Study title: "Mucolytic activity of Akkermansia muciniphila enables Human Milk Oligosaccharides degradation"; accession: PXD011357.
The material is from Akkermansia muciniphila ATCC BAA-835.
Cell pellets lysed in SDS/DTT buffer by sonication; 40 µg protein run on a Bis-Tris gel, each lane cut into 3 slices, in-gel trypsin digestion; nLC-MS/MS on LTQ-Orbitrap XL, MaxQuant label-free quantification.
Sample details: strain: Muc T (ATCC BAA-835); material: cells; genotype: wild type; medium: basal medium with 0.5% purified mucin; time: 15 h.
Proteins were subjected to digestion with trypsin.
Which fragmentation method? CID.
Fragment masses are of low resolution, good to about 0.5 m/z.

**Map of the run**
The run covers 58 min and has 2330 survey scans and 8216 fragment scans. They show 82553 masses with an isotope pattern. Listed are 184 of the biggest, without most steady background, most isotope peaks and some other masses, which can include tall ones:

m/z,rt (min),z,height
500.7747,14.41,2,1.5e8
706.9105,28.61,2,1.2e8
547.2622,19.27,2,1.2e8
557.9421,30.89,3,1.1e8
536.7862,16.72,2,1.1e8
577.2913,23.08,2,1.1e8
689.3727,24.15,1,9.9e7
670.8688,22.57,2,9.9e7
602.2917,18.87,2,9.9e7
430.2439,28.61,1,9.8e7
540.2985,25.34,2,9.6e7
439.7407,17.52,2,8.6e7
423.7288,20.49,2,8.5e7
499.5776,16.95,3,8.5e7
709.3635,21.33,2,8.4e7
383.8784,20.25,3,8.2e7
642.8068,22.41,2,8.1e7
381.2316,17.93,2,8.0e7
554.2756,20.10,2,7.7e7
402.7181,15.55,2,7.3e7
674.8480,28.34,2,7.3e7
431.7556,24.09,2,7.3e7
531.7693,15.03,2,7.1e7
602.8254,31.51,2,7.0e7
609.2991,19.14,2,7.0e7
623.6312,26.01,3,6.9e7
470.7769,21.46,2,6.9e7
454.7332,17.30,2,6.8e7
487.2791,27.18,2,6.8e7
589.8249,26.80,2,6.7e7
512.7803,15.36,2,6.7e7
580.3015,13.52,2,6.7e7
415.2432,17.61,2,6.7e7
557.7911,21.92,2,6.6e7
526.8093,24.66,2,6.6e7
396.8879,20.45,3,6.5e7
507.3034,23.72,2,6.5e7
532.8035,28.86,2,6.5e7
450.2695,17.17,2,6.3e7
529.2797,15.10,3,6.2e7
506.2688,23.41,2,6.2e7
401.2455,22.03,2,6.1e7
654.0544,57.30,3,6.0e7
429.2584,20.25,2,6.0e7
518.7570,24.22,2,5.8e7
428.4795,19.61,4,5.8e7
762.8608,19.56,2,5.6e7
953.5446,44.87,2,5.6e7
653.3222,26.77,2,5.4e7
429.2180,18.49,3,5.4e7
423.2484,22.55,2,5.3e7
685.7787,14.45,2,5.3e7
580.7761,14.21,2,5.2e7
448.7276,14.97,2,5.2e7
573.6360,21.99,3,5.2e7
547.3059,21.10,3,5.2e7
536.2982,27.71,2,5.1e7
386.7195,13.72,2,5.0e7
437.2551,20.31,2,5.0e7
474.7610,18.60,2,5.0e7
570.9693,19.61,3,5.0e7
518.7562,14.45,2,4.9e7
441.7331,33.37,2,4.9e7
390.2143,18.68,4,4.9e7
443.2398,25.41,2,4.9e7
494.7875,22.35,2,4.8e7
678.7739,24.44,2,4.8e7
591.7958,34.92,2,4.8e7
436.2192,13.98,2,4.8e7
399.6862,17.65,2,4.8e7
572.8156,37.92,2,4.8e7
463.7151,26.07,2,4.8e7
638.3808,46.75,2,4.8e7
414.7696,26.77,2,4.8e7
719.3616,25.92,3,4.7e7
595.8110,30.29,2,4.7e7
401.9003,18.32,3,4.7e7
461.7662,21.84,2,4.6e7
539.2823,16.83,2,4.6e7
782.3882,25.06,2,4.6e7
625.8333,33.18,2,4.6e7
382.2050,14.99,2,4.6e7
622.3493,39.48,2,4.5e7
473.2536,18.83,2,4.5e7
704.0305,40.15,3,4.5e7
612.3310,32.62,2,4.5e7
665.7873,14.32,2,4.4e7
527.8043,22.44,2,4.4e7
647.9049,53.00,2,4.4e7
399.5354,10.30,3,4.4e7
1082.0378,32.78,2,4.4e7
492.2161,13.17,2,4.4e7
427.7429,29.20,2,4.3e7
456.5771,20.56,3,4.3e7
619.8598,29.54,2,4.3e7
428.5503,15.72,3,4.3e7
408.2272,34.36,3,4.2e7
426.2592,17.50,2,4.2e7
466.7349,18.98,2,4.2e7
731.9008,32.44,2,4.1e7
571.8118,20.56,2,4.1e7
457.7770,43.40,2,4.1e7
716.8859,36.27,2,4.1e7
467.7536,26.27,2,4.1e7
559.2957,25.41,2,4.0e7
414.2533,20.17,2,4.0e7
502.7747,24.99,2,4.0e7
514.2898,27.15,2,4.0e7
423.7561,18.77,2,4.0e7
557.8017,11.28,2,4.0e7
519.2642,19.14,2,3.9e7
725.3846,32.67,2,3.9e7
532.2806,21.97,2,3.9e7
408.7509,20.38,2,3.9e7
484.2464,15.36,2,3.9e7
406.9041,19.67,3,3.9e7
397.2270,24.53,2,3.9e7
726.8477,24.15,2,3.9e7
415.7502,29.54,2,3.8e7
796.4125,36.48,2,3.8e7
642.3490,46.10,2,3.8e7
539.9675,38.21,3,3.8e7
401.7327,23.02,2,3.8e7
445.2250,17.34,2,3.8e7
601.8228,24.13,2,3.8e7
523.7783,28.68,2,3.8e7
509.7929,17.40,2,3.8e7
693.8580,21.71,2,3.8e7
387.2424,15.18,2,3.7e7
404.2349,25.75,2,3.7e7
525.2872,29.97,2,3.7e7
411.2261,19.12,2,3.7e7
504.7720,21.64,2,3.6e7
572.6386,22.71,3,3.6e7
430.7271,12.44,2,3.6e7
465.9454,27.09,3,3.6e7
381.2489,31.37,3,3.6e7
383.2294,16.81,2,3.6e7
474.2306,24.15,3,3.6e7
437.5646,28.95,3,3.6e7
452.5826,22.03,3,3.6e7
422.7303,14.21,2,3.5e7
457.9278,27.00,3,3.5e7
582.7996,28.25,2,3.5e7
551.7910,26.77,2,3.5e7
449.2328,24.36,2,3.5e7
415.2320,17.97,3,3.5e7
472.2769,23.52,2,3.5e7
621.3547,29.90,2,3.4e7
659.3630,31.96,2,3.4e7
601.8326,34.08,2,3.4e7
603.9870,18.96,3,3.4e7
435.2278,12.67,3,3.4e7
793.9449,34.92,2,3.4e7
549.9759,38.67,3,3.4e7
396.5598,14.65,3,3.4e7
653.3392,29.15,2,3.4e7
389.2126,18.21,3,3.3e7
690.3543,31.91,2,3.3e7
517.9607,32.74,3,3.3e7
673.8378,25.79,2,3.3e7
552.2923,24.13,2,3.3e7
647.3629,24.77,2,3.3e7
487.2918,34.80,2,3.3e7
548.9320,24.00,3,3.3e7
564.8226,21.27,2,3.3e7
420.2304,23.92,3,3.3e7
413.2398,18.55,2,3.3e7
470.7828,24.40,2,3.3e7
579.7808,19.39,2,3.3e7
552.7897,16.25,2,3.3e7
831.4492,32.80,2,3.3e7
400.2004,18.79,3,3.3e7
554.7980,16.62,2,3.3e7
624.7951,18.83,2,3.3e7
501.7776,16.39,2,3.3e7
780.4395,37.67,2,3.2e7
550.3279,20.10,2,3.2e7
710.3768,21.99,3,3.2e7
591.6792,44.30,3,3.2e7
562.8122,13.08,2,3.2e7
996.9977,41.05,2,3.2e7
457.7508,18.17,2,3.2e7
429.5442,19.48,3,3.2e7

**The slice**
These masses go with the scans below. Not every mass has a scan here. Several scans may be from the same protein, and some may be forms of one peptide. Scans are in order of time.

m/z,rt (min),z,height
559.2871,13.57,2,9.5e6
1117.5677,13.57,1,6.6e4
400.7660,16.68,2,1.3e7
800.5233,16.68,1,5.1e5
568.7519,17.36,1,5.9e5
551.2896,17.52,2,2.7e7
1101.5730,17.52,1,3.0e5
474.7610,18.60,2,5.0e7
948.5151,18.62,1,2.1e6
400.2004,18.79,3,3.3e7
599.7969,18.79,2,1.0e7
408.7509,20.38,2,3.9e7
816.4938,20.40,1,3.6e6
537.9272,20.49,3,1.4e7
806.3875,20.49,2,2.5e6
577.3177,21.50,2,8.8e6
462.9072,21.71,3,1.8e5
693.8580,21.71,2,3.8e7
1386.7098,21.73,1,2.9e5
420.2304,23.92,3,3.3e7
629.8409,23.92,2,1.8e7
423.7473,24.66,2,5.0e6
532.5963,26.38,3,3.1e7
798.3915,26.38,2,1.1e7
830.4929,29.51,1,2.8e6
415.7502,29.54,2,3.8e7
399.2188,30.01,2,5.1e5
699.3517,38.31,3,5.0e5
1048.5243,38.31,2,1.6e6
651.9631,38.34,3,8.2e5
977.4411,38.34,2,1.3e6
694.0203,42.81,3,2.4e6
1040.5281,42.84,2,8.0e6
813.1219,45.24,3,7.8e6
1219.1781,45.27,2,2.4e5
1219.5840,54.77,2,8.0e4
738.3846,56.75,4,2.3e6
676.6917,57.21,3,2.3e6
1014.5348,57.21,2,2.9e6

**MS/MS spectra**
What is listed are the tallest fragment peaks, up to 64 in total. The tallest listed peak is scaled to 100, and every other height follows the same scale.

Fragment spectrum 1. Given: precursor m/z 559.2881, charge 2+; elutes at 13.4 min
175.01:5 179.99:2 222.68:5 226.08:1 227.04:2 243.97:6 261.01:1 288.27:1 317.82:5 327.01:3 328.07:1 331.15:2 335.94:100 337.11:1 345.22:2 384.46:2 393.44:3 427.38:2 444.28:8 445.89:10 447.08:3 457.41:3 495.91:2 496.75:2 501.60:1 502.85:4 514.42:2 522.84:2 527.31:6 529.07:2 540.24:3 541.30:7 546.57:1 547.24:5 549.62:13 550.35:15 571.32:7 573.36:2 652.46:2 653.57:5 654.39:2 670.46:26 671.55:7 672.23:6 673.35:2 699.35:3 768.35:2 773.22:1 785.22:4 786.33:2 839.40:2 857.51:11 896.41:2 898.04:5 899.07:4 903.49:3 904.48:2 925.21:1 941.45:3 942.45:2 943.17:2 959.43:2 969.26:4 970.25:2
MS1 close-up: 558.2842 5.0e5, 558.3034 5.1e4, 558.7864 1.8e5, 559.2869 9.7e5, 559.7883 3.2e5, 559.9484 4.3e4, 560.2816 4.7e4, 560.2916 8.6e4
Labelled peaks:
| m/z | ion |
|---|---|
| 175.01 | y1 +R |
| 345.22 | y3 +GI |
| 571.32 | y5 +PE |
| 699.35 | y6 +Q |
| 857.51 | y8 +GT |
| 502.85 | y9++ +M(ox) |
| 547.24 | b5 |
| 550.35 | parent-H2O++ |
Top hit: IM(ox)GTQPEGIR
ID confidence: 98%
Source protein: Carbamoyl phosphate synthase large chain (carB, B2UPH5)

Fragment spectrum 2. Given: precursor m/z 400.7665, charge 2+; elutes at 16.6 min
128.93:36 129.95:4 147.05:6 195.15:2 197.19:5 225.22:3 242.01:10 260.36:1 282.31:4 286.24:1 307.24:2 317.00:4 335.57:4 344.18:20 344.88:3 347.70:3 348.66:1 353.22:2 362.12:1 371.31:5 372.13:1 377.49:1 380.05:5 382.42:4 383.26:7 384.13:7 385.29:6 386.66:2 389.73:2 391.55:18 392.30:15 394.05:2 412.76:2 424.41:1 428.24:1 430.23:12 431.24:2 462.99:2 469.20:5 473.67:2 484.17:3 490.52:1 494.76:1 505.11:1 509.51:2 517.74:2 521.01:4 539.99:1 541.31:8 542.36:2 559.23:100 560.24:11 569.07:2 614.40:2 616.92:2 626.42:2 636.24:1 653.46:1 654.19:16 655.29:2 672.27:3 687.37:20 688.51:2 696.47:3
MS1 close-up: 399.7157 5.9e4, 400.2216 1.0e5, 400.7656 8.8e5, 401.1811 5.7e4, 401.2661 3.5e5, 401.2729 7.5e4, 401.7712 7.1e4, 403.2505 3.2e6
Labelled peaks:
| m/z | ion |
|---|---|
| 147.05 | y1 +K |
| 317.00 | y3 +GL |
| 430.23 | y4 +L |
| 559.23 | y5 +E |
| 687.37 | y6 +K |
| 344.18 | y6++ |
| 242.01 | b2 +LK |
| 371.31 | b3 +E |
| 484.17 | b4 +L |
| 541.31 | b5 +G |
| 654.19 | b6 +L |
| 128.93 | y1-H2O |
| 225.22 | b2-NH3 |
| 391.55 | parent-H2O++ |
| 372.13 | b3 13C |
| 431.24 | y4 13C |
| 542.36 | b5 13C |
| 560.24 | y5 13C |
| 655.29 | b6 13C |
| 688.51 | y6 13C |
Top hit: LKELGLK
ID confidence: 98%
Source protein: Carbamoyl phosphate synthase large chain (carB, B2UPH5)

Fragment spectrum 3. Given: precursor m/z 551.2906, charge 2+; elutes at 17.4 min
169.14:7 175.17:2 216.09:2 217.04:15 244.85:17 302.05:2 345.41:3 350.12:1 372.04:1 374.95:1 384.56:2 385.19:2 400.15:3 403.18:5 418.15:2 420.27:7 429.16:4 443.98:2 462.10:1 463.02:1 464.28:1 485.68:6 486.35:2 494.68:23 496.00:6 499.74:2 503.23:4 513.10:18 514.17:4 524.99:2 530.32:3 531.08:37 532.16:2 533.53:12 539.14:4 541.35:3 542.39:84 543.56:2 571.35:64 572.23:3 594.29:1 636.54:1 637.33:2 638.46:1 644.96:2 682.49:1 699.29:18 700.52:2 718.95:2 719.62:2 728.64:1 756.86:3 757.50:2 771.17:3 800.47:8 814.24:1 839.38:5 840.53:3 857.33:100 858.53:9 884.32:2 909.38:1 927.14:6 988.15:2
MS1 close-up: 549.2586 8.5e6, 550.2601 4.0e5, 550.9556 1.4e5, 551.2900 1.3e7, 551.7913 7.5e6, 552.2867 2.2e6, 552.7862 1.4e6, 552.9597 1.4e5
Relative to scan 1, this peptide measures about 15.99 Da lighter. Shared peaks include scan 1's y5, y6 and y8. Shifted by that mass, divided by the ion's charge: that scan's b5 to 531.08, y9++ to 494.68.
Labelled peaks:
| m/z | ion |
|---|---|
| 571.35 | y5 |
| 699.29 | y6 +Q |
| 800.47 | y7 +T |
| 857.33 | y8 +G |
| 429.16 | y8++ |
| 494.68 | y9++ +M |
| 244.85 | b2 +IM |
| 302.05 | b3 +G |
| 403.18 | b4 +T |
| 531.08 | b5 +Q |
| 839.38 | y8-H2O |
| 513.10 | b5-H2O |
| 217.04 | a2 |
| 503.23 | a5 |
| 542.39 | parent-H2O++ |
| 532.16 | b5 13C |
| 572.23 | y5 13C |
| 840.53 | y8-H2O 13C |
| 858.53 | y8 13C |
Top hit: IMGTQPEGIR
ID confidence: 99%
Source protein: Carbamoyl phosphate synthase large chain (carB, B2UPH5)

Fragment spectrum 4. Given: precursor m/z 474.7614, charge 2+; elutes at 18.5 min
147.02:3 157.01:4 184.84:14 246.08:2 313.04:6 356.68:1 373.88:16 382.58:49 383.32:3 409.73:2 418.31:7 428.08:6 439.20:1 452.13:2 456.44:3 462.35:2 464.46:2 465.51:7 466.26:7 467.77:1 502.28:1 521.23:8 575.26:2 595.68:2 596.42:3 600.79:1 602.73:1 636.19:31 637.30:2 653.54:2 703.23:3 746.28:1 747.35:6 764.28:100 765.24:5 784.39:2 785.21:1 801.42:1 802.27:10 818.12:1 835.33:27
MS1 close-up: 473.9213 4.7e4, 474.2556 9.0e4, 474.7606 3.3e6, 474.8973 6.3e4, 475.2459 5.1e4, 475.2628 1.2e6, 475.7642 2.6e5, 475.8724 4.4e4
Labelled peaks:
| m/z | ion |
|---|---|
| 147.02 | y1 +K |
| 246.08 | y2 +V |
| 521.23 | y4 +FQ |
| 636.19 | y5 +D |
| 764.28 | y6 +Q |
| 382.58 | y6++ |
| 835.33 | y7 +A |
| 418.31 | y7++ |
| 184.84 | b2 +IA |
| 313.04 | b3 +Q |
| 428.08 | b4 +D |
| 575.26 | b5 +F |
| 703.23 | b6 +Q |
| 802.27 | b7 +V |
| 747.35 | y6-NH3 |
| 373.88 | y6-H2O++ |
| 157.01 | a2 |
| 637.30 | y5 13C |
| 765.24 | y6 13C |
Top hit: IAQDFQVK
ID confidence: 99%
Source protein: Carbamoyl phosphate synthase large chain (carB, B2UPH5)

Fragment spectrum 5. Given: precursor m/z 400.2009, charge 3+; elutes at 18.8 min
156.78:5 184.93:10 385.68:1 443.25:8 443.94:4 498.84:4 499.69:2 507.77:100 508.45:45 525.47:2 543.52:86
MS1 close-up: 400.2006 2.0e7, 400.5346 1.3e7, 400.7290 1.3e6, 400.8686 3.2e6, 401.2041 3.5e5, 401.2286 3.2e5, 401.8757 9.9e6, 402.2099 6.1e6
Labelled peaks:
| m/z | ion |
|---|---|
| 443.25 | y6++ |
| 507.77 | y7++ +E |
| 543.52 | y8++ +A |
| 184.93 | b2 +LA |
| 498.84 | y7-H2O++ |
Top hit: LAEDREYFR
ID confidence: 99%
Source protein: Carbamoyl phosphate synthase large chain (carB, B2UPH5)

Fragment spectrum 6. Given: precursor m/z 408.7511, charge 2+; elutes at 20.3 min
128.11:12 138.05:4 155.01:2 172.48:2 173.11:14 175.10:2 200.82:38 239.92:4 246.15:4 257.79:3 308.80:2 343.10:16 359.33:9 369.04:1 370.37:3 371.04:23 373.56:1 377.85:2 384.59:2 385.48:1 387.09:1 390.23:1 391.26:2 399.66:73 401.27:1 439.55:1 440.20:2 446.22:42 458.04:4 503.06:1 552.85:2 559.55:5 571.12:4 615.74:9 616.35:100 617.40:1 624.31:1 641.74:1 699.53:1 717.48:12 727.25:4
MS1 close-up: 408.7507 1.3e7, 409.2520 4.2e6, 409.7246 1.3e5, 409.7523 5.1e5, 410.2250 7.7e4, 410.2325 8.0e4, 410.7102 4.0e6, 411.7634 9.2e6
Labelled peaks:
| m/z | ion |
|---|---|
| 246.15 | y2 +AR |
| 446.22 | y4 +SL |
| 559.55 | y5 +I |
| 616.35 | y6 +G |
| 308.80 | y6++ |
| 717.48 | y7 +T |
| 200.82 | b2 +VT |
| 371.04 | b4 +GI |
| 458.04 | b5 +S |
| 571.12 | b6 +L |
| 239.92 | b3-H2O |
| 173.11 | a2 |
| 343.10 | a4 |
| 359.33 | y3 or y7++ |
| 399.66 | parent-H2O++ |
| 617.40 | y6 13C |
Top hit: VTGISLAR
ID confidence: 99%
Source protein: Carbamoyl phosphate synthase large chain (carB, B2UPH5)

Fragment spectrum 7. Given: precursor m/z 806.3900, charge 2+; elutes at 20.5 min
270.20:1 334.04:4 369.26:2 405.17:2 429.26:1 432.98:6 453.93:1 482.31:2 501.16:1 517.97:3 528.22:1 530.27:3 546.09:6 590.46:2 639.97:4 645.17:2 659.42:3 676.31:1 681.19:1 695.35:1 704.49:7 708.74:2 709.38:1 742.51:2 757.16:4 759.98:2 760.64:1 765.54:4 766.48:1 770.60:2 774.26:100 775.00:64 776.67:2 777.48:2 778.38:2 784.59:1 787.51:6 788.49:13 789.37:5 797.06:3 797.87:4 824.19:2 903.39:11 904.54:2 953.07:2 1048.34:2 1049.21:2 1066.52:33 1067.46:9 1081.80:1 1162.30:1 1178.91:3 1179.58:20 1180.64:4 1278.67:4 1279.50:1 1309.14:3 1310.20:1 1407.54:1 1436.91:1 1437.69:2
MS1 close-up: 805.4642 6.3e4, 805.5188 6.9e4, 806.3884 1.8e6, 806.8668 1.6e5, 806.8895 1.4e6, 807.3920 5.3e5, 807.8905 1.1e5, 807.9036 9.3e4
Labelled peaks:
| m/z | ion |
|---|---|
| 530.27 | y4 |
| 659.42 | y5 +E |
| 788.49 | y6 +E |
| 903.39 | y7 +D |
| 1066.52 | y8 +Y |
| 1179.58 | y9 +I |
| 590.46 | y9++ |
| 1278.67 | y10 +V |
| 639.97 | y10++ |
| 704.49 | y11++ +E |
| 334.04 | b3 +GM(ox)E |
| 432.98 | b4 +V |
| 546.09 | b5 +I |
| 824.19 | b7 +YD |
| 789.37 | y6 13C |
| 904.54 | y7 13C |
| 1067.46 | y8 13C |
| 1180.64 | y9 13C |
| 1279.50 | y10 13C |
Top hit: GM(ox)EVIYDEENLKR
ID confidence: 99%
Source protein: Carbamoyl phosphate synthase large chain (carB, B2UPH5)

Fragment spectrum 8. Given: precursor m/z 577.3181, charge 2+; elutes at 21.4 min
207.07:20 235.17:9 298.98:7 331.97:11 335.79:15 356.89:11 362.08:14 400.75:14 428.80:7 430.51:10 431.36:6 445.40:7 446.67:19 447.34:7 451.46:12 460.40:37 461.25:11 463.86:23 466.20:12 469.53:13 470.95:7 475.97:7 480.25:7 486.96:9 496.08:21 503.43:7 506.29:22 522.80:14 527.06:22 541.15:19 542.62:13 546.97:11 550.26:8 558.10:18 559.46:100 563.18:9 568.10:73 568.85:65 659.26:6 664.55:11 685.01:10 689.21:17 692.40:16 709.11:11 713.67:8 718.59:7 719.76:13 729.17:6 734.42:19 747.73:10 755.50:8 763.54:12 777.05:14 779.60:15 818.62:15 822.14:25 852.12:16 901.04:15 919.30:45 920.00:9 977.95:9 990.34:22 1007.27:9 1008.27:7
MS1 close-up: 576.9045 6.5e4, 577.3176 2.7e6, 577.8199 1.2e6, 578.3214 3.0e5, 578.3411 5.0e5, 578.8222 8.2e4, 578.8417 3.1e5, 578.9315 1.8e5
Labelled peaks:
| m/z | ion |
|---|---|
| 331.97 | y3 +GKK |
| 689.21 | y6 +IML |
| 919.30 | y8 +TE |
| 460.40 | y8++ |
| 990.34 | y9 +A |
| 335.79 | b3 +YAT |
| 709.11 | b6 +EIM |
| 822.14 | b7 +L |
| 1007.27 | b9 +GK |
| 207.07 | a2 |
| 568.10 | parent-H2O++ |
| 1008.27 | b9 13C |
Top hit: YATEIMLGKK
ID confidence: 99%
Source protein: Carbamoyl phosphate synthase large chain (carB, B2UPH5)

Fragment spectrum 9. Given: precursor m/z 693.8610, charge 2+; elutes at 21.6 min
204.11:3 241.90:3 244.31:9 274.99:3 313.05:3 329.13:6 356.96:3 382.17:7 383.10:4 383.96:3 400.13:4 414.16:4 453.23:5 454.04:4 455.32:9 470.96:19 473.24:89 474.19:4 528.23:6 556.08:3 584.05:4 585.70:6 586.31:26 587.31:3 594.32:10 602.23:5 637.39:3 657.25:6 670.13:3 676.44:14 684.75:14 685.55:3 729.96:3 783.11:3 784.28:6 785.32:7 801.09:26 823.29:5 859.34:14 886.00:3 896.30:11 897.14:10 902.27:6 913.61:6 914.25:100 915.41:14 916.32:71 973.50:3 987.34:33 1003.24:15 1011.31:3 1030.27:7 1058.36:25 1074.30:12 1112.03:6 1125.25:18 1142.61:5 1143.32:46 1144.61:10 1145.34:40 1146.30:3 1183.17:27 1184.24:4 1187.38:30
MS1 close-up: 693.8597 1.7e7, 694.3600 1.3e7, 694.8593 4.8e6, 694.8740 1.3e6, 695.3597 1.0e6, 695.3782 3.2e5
Labelled peaks:
| m/z | ion |
|---|---|
| 204.11 | y2 +GK |
| 274.99 | y3 +A |
| 473.24 | y5 +PT |
| 586.31 | y6 +L |
| 859.34 | y8 +C(cam)I |
| 916.32 | y9 +G |
| 987.34 | y10 +A |
| 1058.36 | y11 +A |
| 1187.38 | y12 +E |
| 594.32 | y12++ |
| 329.13 | b3 +AQE |
| 400.13 | b4 +A |
| 470.96 | b5 +A |
| 528.23 | b6 +G |
| 801.09 | b8 +C(cam)I |
| 914.25 | b9 +L |
| 1011.31 | b10 +P |
| 1183.17 | b12 +TA |
| 382.17 | b4-H2O |
| 453.23 | b5-H2O |
| 670.13 | b7-H2O |
| 783.11 | b8-H2O |
| 784.28 | b8-NH3 |
| 896.30 | b9-H2O |
| 684.75 | parent-H2O++ |
| 474.19 | y5 13C |
| 587.31 | y6 13C |
| 915.41 | b9 13C |
| 1184.24 | b12 13C |
Top hit: AQEAAGC(cam)ILPTAGK
ID confidence: 99%
Source protein: Carbamoyl phosphate synthase large chain (carB, B2UPH5)

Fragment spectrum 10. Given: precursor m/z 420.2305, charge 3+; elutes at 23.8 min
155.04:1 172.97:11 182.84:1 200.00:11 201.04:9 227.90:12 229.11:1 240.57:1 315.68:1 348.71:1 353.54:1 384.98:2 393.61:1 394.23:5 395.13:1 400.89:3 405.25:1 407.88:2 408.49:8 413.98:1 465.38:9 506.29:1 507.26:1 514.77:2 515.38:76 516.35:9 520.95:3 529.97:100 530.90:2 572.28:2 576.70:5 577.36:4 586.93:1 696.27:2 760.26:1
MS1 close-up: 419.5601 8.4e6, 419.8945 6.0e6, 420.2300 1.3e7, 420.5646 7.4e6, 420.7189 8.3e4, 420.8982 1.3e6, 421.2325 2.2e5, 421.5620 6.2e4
Labelled peaks:
| m/z | ion |
|---|---|
| 400.89 | y7++ |
| 465.38 | y8++ +E |
| 529.97 | y9++ +E |
| 520.95 | y9-H2O++ |
| 577.36 | y10-H2O++ |
| 172.97 | a2 |
Top hit: SLEEAVELGRR
ID confidence: 90%
Source protein: Carbamoyl phosphate synthase large chain (carB, B2UPH5)

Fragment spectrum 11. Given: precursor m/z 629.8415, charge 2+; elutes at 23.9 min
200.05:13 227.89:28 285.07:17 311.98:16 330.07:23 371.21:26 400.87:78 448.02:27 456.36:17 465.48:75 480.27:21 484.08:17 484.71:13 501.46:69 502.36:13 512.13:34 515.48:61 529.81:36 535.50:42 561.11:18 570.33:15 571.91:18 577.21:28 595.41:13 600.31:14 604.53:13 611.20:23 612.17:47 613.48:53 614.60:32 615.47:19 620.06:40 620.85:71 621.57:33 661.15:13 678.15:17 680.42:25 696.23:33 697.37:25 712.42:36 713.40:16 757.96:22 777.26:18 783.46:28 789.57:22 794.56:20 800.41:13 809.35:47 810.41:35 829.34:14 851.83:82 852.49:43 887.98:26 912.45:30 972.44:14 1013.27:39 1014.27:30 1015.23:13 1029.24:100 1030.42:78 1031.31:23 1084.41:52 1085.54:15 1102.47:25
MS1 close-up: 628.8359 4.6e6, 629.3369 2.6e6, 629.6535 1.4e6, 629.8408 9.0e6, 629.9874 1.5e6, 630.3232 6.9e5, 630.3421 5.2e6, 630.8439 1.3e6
Same neutral mass as scan 10, in a different charge state and at about the same time. The peaks in common include that scan's y7++, y8++ and y9++.
Labelled peaks:
| m/z | ion |
|---|---|
| 501.46 | y4 |
| 800.41 | y7 +AVE |
| 400.87 | y7++ |
| 465.48 | y8++ +E |
| 529.81 | y9++ +E |
| 330.07 | b3 +SLE |
| 1084.41 | b10 |
| 311.98 | b3-H2O |
| 512.13 | b5-H2O |
| 611.20 | b6-H2O |
| 620.85 | parent-H2O++ |
| 502.36 | y4 13C |
| 1085.54 | b10 13C |
Top hit: SLEEAVELGRR
ID confidence: 98%
Source protein: Carbamoyl phosphate synthase large chain (carB, B2UPH5)

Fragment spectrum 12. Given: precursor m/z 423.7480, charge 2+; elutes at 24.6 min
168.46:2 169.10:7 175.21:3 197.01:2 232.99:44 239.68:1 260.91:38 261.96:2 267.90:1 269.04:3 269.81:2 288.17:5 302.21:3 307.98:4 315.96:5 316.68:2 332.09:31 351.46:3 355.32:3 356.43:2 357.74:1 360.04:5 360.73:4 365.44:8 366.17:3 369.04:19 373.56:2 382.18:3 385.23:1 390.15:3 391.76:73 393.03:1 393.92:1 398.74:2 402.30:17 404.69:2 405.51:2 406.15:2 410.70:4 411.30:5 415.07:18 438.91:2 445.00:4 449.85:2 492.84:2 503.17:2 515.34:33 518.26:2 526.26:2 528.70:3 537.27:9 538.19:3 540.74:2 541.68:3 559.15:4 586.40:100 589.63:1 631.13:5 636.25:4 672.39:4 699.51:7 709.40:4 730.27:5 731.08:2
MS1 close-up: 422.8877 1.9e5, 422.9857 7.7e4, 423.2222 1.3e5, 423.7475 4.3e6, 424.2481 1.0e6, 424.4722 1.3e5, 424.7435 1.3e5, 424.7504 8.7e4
Labelled peaks:
| m/z | ion |
|---|---|
| 175.21 | y1 +R |
| 288.17 | y2 +I |
| 402.30 | y3 +N |
| 515.34 | y4 +L |
| 586.40 | y5 +A |
| 699.51 | y6 +I |
| 260.91 | b2 +M(ox)I |
| 332.09 | b3 +A |
| 559.15 | b5 +LN |
| 672.39 | b6 +I |
| 232.99 | a2 |
| 415.07 | parent-H2O++ |
Top hit: M(ox)IALNIR
ID confidence: 99%
Source protein: Carbamoyl phosphate synthase large chain (carB, B2UPH5)

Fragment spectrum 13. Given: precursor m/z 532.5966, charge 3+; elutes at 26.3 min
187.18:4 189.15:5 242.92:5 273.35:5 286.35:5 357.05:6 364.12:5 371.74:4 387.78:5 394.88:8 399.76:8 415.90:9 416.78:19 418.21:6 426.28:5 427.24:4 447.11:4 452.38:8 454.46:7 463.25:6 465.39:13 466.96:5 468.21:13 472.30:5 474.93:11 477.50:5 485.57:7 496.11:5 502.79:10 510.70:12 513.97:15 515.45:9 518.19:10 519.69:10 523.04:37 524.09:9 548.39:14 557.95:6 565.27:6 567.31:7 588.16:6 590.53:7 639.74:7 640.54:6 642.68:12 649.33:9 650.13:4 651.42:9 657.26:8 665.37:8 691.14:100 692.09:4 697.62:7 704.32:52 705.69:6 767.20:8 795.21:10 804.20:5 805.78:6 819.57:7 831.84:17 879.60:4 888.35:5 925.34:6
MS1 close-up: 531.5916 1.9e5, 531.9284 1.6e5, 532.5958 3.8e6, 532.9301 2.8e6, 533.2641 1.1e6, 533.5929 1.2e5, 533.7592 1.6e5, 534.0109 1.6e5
Against scan 7, the neutral mass is about 16.00 Da lighter. Recurring here: scan 7's y10++ and y11++. Shifted by that mass: scan 7's b4 to 416.78.
Labelled peaks:
| m/z | ion |
|---|---|
| 415.90 | y3 +LKR |
| 394.88 | y6++ +EEN |
| 452.38 | y7++ +D |
| 639.74 | y10++ +VIY |
| 704.32 | y11++ +E |
| 416.78 | b4 |
Top hit: GMEVIYDEENLKR
ID confidence: 95%
Source protein: Carbamoyl phosphate synthase large chain (carB, B2UPH5)

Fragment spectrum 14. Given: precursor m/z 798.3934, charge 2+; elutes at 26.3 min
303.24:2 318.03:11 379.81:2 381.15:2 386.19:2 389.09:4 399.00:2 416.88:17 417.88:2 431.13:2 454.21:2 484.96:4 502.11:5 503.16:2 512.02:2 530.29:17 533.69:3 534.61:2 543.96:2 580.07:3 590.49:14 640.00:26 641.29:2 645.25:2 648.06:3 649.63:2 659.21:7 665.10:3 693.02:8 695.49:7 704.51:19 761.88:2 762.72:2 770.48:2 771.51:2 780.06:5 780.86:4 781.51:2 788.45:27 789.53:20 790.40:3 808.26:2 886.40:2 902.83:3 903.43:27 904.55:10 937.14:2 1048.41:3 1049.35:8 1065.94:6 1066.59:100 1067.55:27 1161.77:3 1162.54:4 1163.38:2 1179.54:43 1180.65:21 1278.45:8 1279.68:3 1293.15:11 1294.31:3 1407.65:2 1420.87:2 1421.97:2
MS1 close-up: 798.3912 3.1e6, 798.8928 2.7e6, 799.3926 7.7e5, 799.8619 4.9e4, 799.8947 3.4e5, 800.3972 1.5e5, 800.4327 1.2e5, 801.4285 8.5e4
The same neutral mass as scan 13, in a different charge state and at about the same time. Recurring here: scan 13's b4, y10++ and y11++.
Labelled peaks:
| m/z | ion |
|---|---|
| 303.24 | y2 +KR |
| 659.21 | y5 +ENL |
| 788.45 | y6 +E |
| 903.43 | y7 +D |
| 1066.59 | y8 +Y |
| 1179.54 | y9 +I |
| 590.49 | y9++ |
| 640.00 | y10++ +V |
| 704.51 | y11++ +E |
| 318.03 | b3 +GME |
| 416.88 | b4 +V |
| 808.26 | b7 +IYD |
| 641.29 | y5-H2O |
| 886.40 | y7-NH3 |
| 389.09 | a4 |
| 502.11 | a5 |
| 530.29 | y4 or b5 |
| 1049.35 | y8-NH3 or b9-NH3 |
| 417.88 | b4 13C |
| 904.55 | y7 13C |
| 1067.55 | y8 13C |
| 1180.65 | y9 13C |
Top hit: GMEVIYDEENLKR
ID confidence: 99%
Source protein: Carbamoyl phosphate synthase large chain (carB, B2UPH5)

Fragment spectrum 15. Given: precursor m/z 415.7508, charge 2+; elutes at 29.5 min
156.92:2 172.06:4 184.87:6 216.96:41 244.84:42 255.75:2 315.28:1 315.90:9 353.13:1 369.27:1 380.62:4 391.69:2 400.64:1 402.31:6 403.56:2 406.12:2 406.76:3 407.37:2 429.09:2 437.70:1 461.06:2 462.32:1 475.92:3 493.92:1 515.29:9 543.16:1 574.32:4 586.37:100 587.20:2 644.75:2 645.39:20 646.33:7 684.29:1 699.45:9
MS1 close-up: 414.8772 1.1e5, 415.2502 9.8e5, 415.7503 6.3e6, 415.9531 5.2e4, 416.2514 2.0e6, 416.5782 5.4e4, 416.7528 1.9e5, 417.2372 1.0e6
Relative to scan 12, this peptide measures about 15.99 Da lighter. Recurring here: scan 12's y3, y4, y5 and y6. Moved by the same mass: that scan's b2 to 244.84, b3 to 315.90.
Labelled peaks:
| m/z | ion |
|---|---|
| 402.31 | y3 +NIR |
| 515.29 | y4 +L |
| 586.37 | y5 +A |
| 699.45 | y6 +I |
| 244.84 | b2 +MI |
| 315.90 | b3 +A |
| 429.09 | b4 +L |
| 156.92 | y1-H2O |
| 216.96 | a2 |
| 406.76 | parent-H2O++ |
| 587.20 | y5 13C |
Top hit: MIALNIR
ID confidence: 99%
Source protein: Carbamoyl phosphate synthase large chain (carB, B2UPH5)

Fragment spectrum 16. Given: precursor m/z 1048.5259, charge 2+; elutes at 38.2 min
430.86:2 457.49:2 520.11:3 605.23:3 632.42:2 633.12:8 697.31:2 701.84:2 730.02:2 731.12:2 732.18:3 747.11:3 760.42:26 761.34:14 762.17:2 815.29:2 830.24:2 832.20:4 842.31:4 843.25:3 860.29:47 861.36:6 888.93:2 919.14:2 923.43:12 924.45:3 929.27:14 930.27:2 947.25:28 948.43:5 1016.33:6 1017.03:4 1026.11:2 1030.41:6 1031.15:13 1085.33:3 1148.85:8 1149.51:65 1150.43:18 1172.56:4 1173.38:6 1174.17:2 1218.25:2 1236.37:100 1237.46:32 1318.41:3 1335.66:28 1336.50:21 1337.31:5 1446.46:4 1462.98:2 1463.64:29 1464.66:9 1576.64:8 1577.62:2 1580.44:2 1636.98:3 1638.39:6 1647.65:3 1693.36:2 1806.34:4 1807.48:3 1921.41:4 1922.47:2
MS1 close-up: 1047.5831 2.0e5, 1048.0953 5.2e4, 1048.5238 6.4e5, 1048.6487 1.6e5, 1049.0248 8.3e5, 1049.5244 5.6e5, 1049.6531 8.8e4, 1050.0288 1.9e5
Labelled peaks:
| m/z | ion |
|---|---|
| 760.42 | y6 |
| 923.43 | y7 +Y |
| 1149.51 | y9 +PE |
| 1236.37 | y10 +S |
| 1335.66 | y11 +V |
| 1463.64 | y12 +Q |
| 732.18 | y12++ |
| 1576.64 | y13 +I |
| 1647.65 | y14 +A |
| 520.11 | b5 |
| 633.12 | b6 +I |
| 860.29 | b8 +QV |
| 947.25 | b9 +S |
| 1173.38 | b11 +PE |
| 1446.46 | y12-NH3 |
| 815.29 | y14-H2O++ |
| 842.31 | b8-H2O |
| 929.27 | b9-H2O |
| 605.23 | a6 |
| 832.20 | a8 |
| 1016.33 | a10 |
| 861.36 | b8 13C |
| 924.45 | y7 13C |
| 948.43 | b9 13C |
| 1150.43 | y9 13C |
| 1237.46 | y10 13C |
| 1464.66 | y12 13C |
| 1577.62 | y13 13C |
Top hit: YGVEAIQVSPEYPM(ox)LIDR
ID confidence: 99%
Source protein: Carbamoyl phosphate synthase large chain (carB, B2UPH5)

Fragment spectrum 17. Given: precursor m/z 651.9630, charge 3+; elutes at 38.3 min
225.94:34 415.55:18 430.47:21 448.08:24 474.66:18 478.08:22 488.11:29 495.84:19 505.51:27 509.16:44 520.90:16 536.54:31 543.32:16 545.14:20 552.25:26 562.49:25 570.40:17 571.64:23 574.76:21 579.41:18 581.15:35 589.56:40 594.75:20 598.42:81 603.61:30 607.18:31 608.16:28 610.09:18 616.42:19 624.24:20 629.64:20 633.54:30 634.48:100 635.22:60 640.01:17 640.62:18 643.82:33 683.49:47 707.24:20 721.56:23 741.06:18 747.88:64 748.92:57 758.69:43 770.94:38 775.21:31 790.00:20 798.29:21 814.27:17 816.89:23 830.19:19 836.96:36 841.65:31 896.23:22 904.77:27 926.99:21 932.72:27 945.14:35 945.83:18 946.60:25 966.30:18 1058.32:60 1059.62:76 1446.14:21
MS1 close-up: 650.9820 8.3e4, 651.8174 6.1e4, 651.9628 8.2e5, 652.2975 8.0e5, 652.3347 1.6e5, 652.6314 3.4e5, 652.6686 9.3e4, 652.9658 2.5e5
Labelled peaks:
| m/z | ion |
|---|---|
| 448.08 | y7++ |
| 505.51 | y8++ +N |
| 562.49 | y9++ +D |
| 598.42 | y10++ +A |
| 683.49 | y12++ +GI |
| 798.29 | y14++ +VM |
| 830.19 | b9 |
| 415.55 | b9++ |
| 1059.62 | b11 +DN |
| 603.61 | b12++ +F |
| 904.77 | b17++ |
| 594.75 | b12-H2O++ |
Top hit: ATGEVMGIADNFGM(ox)AYYK
ID confidence: 90%
Source protein: Carbamoyl phosphate synthase large chain (carB, B2UPH5)

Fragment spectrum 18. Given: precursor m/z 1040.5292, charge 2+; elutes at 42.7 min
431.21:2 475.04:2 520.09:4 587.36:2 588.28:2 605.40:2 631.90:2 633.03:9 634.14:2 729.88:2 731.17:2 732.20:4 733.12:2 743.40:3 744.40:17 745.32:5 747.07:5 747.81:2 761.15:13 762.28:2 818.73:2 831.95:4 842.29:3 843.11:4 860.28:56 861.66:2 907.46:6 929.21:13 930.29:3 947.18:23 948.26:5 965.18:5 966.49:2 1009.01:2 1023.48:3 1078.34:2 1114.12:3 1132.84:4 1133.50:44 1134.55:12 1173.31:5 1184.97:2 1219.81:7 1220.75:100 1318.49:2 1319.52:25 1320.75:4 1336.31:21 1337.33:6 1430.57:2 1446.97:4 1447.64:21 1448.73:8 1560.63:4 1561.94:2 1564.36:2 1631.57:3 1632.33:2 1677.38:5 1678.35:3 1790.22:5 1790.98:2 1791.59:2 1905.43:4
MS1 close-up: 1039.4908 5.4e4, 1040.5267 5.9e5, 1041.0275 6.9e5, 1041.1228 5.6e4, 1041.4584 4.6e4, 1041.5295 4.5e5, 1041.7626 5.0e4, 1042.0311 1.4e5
Relative to scan 16, this peptide measures about 15.99 Da lighter. Shared peaks include scan 16's b5, b6, b8, b9 and b11. Moved by the same mass: that scan's y6 to 744.40, y7 to 907.46, y9 to 1133.50, y10 to 1220.75, y11 to 1319.52.
Labelled peaks:
| m/z | ion |
|---|---|
| 744.40 | y6 |
| 907.46 | y7 +Y |
| 1133.50 | y9 +PE |
| 1220.75 | y10 +S |
| 1319.52 | y11 +V |
| 1447.64 | y12 +Q |
| 1560.63 | y13 +I |
| 1631.57 | y14 +A |
| 520.09 | b5 |
| 633.03 | b6 +I |
| 761.15 | b7 +Q |
| 860.28 | b8 +V |
| 947.18 | b9 +S |
| 1173.31 | b11 +PE |
| 1336.31 | b12 +Y |
| 1430.57 | y12-NH3 |
| 743.40 | b7-H2O |
| 842.29 | b8-H2O |
| 843.11 | b8-NH3 |
| 929.21 | b9-H2O |
| 1318.49 | b12-H2O |
| 634.14 | b6 13C |
| 745.32 | y6 13C |
| 762.28 | b7 13C |
| 948.26 | b9 13C |
| 1134.55 | y9 13C |
| 1337.33 | b12 13C |
| 1448.73 | y12 13C |
Top hit: YGVEAIQVSPEYPMLIDR
ID confidence: 99%
Source protein: Carbamoyl phosphate synthase large chain (carB, B2UPH5)

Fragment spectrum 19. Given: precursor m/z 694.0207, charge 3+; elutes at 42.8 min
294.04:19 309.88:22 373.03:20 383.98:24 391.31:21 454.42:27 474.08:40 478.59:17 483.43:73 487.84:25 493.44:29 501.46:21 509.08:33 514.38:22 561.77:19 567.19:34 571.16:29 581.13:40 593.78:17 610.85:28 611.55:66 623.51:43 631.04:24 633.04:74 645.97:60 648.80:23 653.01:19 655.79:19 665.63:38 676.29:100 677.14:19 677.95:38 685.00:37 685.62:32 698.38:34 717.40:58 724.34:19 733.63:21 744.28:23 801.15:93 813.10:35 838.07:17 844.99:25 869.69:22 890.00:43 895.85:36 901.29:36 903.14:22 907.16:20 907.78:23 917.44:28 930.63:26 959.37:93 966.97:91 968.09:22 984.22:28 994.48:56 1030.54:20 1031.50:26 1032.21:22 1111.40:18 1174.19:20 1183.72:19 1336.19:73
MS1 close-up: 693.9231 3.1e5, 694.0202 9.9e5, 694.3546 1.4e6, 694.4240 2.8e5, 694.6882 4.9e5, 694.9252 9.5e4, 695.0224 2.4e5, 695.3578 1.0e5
Labelled peaks:
| m/z | ion |
|---|---|
| 454.42 | y7++ |
| 567.19 | y9++ +PE |
| 610.85 | y10++ +S |
| 724.34 | y12++ +QV |
| 930.63 | y16++ |
| 959.37 | y17++ +G |
| 474.08 | b9++ |
| 717.40 | b13++ |
| 895.85 | b16++ +MLI |
| 744.28 | y6 or b7-NH3 |
Top hit: YGVEAIQVSPEYPMLIDR
ID confidence: 90%
Source protein: Carbamoyl phosphate synthase large chain (carB, B2UPH5)

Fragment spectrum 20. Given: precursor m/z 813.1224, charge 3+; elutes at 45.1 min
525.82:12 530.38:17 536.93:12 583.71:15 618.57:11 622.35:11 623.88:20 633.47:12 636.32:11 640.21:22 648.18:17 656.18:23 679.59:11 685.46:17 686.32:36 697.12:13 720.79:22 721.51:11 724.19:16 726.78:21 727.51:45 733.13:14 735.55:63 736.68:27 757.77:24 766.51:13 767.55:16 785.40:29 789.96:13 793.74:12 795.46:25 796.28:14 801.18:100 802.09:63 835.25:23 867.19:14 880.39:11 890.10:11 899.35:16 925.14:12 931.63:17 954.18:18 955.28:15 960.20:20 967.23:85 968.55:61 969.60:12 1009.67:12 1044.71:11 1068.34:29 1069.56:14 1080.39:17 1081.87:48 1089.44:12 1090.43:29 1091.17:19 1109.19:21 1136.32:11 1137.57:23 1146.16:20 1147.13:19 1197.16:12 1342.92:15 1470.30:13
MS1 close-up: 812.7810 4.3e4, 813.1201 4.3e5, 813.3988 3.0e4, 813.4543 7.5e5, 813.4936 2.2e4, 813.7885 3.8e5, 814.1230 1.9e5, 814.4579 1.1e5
Labelled peaks:
| m/z | ion |
|---|---|
| 967.23 | y9 |
| 1068.34 | y10 +T |
| 656.18 | y13++ +GGQ |
| 793.74 | y15++ +QF |
| 899.35 | y17++ +IV |
| 1090.43 | y21++ |
| 640.21 | b6 |
| 685.46 | b13++ |
| 735.55 | b14++ +T |
| 1089.44 | b21++ |
| 968.55 | y19-H2O++ |
| 835.25 | b8-NH3 |
Top hit: EKPEGVIVQFGGQTPLNIAQALK
ID confidence: 99%
Source protein: Carbamoyl phosphate synthase large chain (carB, B2UPH5)

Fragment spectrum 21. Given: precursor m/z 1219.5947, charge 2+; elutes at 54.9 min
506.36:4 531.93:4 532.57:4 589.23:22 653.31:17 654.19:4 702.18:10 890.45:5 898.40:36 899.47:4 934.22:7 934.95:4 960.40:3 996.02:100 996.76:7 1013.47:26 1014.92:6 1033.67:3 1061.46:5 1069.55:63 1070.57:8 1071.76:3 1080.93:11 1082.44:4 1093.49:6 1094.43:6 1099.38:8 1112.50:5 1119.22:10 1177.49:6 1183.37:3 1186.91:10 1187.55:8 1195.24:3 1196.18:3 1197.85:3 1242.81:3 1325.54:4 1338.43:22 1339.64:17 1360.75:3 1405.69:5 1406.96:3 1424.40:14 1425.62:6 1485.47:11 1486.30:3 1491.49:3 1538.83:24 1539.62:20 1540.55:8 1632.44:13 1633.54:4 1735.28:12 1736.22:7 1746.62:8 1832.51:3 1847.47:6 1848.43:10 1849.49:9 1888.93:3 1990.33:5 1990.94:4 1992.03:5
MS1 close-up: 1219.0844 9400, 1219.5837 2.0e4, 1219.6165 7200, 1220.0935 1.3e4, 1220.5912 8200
Labelled peaks:
| m/z | ion |
|---|---|
| 531.93 | y4 |
| 589.23 | y5 +G |
| 702.18 | y6 +L |
| 898.40 | y8 +PV |
| 1013.47 | y9 +D |
| 1112.50 | y10 +V |
| 1338.43 | y12 +PE |
| 1485.47 | y13 +F |
| 1632.44 | y14 +M(ox) |
| 1746.62 | y15 +N |
| 1990.94 | y17 +PF |
| 996.02 | y17++ |
| 1069.55 | y18++ +F |
| 1119.22 | y19++ +V |
| 1099.38 | b9 |
| 1325.54 | b11 +PE |
| 1424.40 | b12 +V |
| 1848.43 | b16 |
| 934.22 | b8-H2O |
| 1082.44 | b9-NH3 |
| 899.47 | y8 13C |
| 1486.30 | y13 13C |
| 1633.54 | y14 13C |
| 1849.49 | b16 13C |
| 1992.03 | y17 13C |
Top hit: EAVFPFNM(ox)FPEVDPVLGPEMR as its M+1 isotope
ID confidence: 99%
Source protein: Carbamoyl phosphate synthase large chain (carB, B2UPH5)

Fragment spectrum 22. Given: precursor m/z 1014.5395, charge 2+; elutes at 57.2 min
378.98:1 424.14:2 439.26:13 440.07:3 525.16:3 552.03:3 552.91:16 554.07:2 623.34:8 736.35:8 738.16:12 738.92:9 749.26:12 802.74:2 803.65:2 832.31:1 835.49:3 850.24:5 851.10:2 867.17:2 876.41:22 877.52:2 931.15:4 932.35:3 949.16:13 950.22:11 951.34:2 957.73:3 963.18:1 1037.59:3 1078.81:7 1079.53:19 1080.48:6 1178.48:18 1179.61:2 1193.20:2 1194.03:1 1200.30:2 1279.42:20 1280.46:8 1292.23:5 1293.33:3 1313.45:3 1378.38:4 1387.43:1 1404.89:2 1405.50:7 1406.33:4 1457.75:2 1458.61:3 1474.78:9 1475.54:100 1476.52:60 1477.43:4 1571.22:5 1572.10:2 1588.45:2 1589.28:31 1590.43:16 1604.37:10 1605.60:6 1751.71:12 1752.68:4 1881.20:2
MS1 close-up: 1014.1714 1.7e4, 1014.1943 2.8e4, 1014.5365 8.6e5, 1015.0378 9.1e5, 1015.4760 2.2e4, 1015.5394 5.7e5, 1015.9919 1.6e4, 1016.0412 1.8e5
Labelled peaks:
| m/z | ion |
|---|---|
| 439.26 | y3 +YEK |
| 552.03 | y4 +I |
| 623.34 | y5 +A |
| 736.35 | y6 +L |
| 835.49 | y7 +V |
| 1079.53 | y9 +ED |
| 1178.48 | y10 +V |
| 1279.42 | y11 +T |
| 1378.38 | y12 +V |
| 1475.54 | y13 +P |
| 738.16 | y13++ |
| 1604.37 | y14 +E |
| 802.74 | y14++ |
| 1751.71 | y15 +F |
| 876.41 | y15++ |
| 957.73 | y16++ +Y |
| 424.14 | b3 +LYF |
| 552.91 | b4 +E |
| 749.26 | b6 +PV |
| 850.24 | b7 +T |
| 949.16 | b8 +V |
| 1193.20 | b10 +ED |
| 1405.50 | b12 +VL |
| 832.31 | b7-H2O |
| 931.15 | b8-H2O |
| 1387.43 | b12-H2O |
| 525.16 | a4 |
| 440.07 | y3 13C |
| 554.07 | b4 13C |
| 851.10 | b7 13C |
| 1080.48 | y9 13C |
| 1179.61 | y10 13C |
| 1194.03 | b10 13C |
| 1280.46 | y11 13C |
| 1406.33 | b12 13C |
Top hit: LYFEPVTVEDVLAIYEK
ID confidence: 99%
Source protein: Carbamoyl phosphate synthase large chain (carB, B2UPH5)

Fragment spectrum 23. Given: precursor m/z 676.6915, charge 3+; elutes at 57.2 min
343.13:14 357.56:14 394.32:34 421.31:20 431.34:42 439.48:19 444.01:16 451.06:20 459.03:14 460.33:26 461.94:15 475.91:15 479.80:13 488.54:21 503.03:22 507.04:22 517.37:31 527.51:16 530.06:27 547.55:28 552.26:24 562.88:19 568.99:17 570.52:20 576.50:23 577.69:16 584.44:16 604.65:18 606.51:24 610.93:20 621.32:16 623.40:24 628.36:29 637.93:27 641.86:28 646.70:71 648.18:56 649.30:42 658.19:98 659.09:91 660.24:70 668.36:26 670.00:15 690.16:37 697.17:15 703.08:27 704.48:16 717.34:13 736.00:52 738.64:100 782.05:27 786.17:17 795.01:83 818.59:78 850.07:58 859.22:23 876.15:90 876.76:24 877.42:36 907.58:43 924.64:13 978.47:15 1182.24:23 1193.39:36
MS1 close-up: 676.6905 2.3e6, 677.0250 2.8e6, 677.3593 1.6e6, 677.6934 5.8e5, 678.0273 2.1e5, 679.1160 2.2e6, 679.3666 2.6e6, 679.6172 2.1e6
The same neutral mass as scan 22, at another charge and at about the same time. Shared peaks include scan 22's b7, b10, y6 and y15++.
Labelled peaks:
| m/z | ion |
|---|---|
| 736.00 | y6 |
| 475.91 | y8++ +DV |
| 690.16 | y12++ |
| 876.15 | y15++ +FEP |
| 850.07 | b7 |
| 1193.39 | b10 +VED |
| 646.70 | b11++ +V |
| 703.08 | b12++ +L |
| 795.01 | b14++ +AI |
| 877.42 | b15++ +Y |
| 786.17 | b14-H2O++ |
| 738.64 | b13++ or y13++ |
Top hit: LYFEPVTVEDVLAIYEK
ID confidence: 99%
Source protein: Carbamoyl phosphate synthase large chain (carB, B2UPH5)

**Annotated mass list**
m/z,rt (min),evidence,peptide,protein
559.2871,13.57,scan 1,IM(ox)GTQPEGIR,carB
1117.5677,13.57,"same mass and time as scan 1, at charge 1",IM(ox)GTQPEGIR,carB
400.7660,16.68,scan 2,LKELGLK,carB
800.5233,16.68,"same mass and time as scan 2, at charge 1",LKELGLK,carB
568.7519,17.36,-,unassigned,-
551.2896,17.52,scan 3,IMGTQPEGIR,carB
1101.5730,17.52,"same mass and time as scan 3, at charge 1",IMGTQPEGIR,carB
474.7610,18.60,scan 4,IAQDFQVK,carB
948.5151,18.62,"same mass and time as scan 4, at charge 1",IAQDFQVK,carB
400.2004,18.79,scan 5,LAEDREYFR,carB
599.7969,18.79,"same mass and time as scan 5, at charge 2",LAEDREYFR,carB
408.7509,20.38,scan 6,VTGISLAR,carB
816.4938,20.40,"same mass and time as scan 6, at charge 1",VTGISLAR,carB
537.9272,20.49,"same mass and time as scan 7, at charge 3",GM(ox)EVIYDEENLKR,carB
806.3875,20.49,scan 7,GM(ox)EVIYDEENLKR,carB
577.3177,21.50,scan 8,YATEIMLGKK,carB
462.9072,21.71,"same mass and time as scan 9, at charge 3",AQEAAGC(cam)ILPTAGK,carB
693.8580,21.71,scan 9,AQEAAGC(cam)ILPTAGK,carB
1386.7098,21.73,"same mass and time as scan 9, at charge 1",AQEAAGC(cam)ILPTAGK,carB
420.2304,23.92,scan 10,SLEEAVELGRR,carB
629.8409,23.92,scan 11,SLEEAVELGRR,carB
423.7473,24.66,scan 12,M(ox)IALNIR,carB
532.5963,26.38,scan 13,GMEVIYDEENLKR,carB
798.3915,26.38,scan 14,GMEVIYDEENLKR,carB
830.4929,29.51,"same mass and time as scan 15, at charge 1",MIALNIR,carB
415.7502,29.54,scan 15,MIALNIR,carB
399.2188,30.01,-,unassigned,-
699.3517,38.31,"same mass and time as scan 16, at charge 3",YGVEAIQVSPEYPM(ox)LIDR,carB
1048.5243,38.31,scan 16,YGVEAIQVSPEYPM(ox)LIDR,carB
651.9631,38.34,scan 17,ATGEVMGIADNFGM(ox)AYYK,carB
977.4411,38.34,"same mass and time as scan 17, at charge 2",ATGEVMGIADNFGM(ox)AYYK,carB
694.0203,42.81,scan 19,YGVEAIQVSPEYPMLIDR,carB
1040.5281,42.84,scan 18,YGVEAIQVSPEYPMLIDR,carB
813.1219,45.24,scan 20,EKPEGVIVQFGGQTPLNIAQALK,carB
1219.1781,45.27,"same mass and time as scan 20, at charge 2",EKPEGVIVQFGGQTPLNIAQALK,carB
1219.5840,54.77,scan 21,EAVFPFNM(ox)FPEVDPVLGPEMR as its M+1 isotope,carB
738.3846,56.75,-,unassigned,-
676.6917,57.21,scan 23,LYFEPVTVEDVLAIYEK,carB
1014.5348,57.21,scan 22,LYFEPVTVEDVLAIYEK,carB

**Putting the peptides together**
- Scans 1, 2, 3, 4, 5, 6, 7, 8, 9, 10, 11, 12, 13, 14, 15, 16, 17, 18, 19, 20, 21, 22 and 23: 15 peptides of Carbamoyl phosphate synthase large chain (carB, B2UPH5). These scans cover residues 609-648, 654-672, 675-681, 690-700, 717-747, 809-816, 849-873 and 884-936 of its 1064 residues.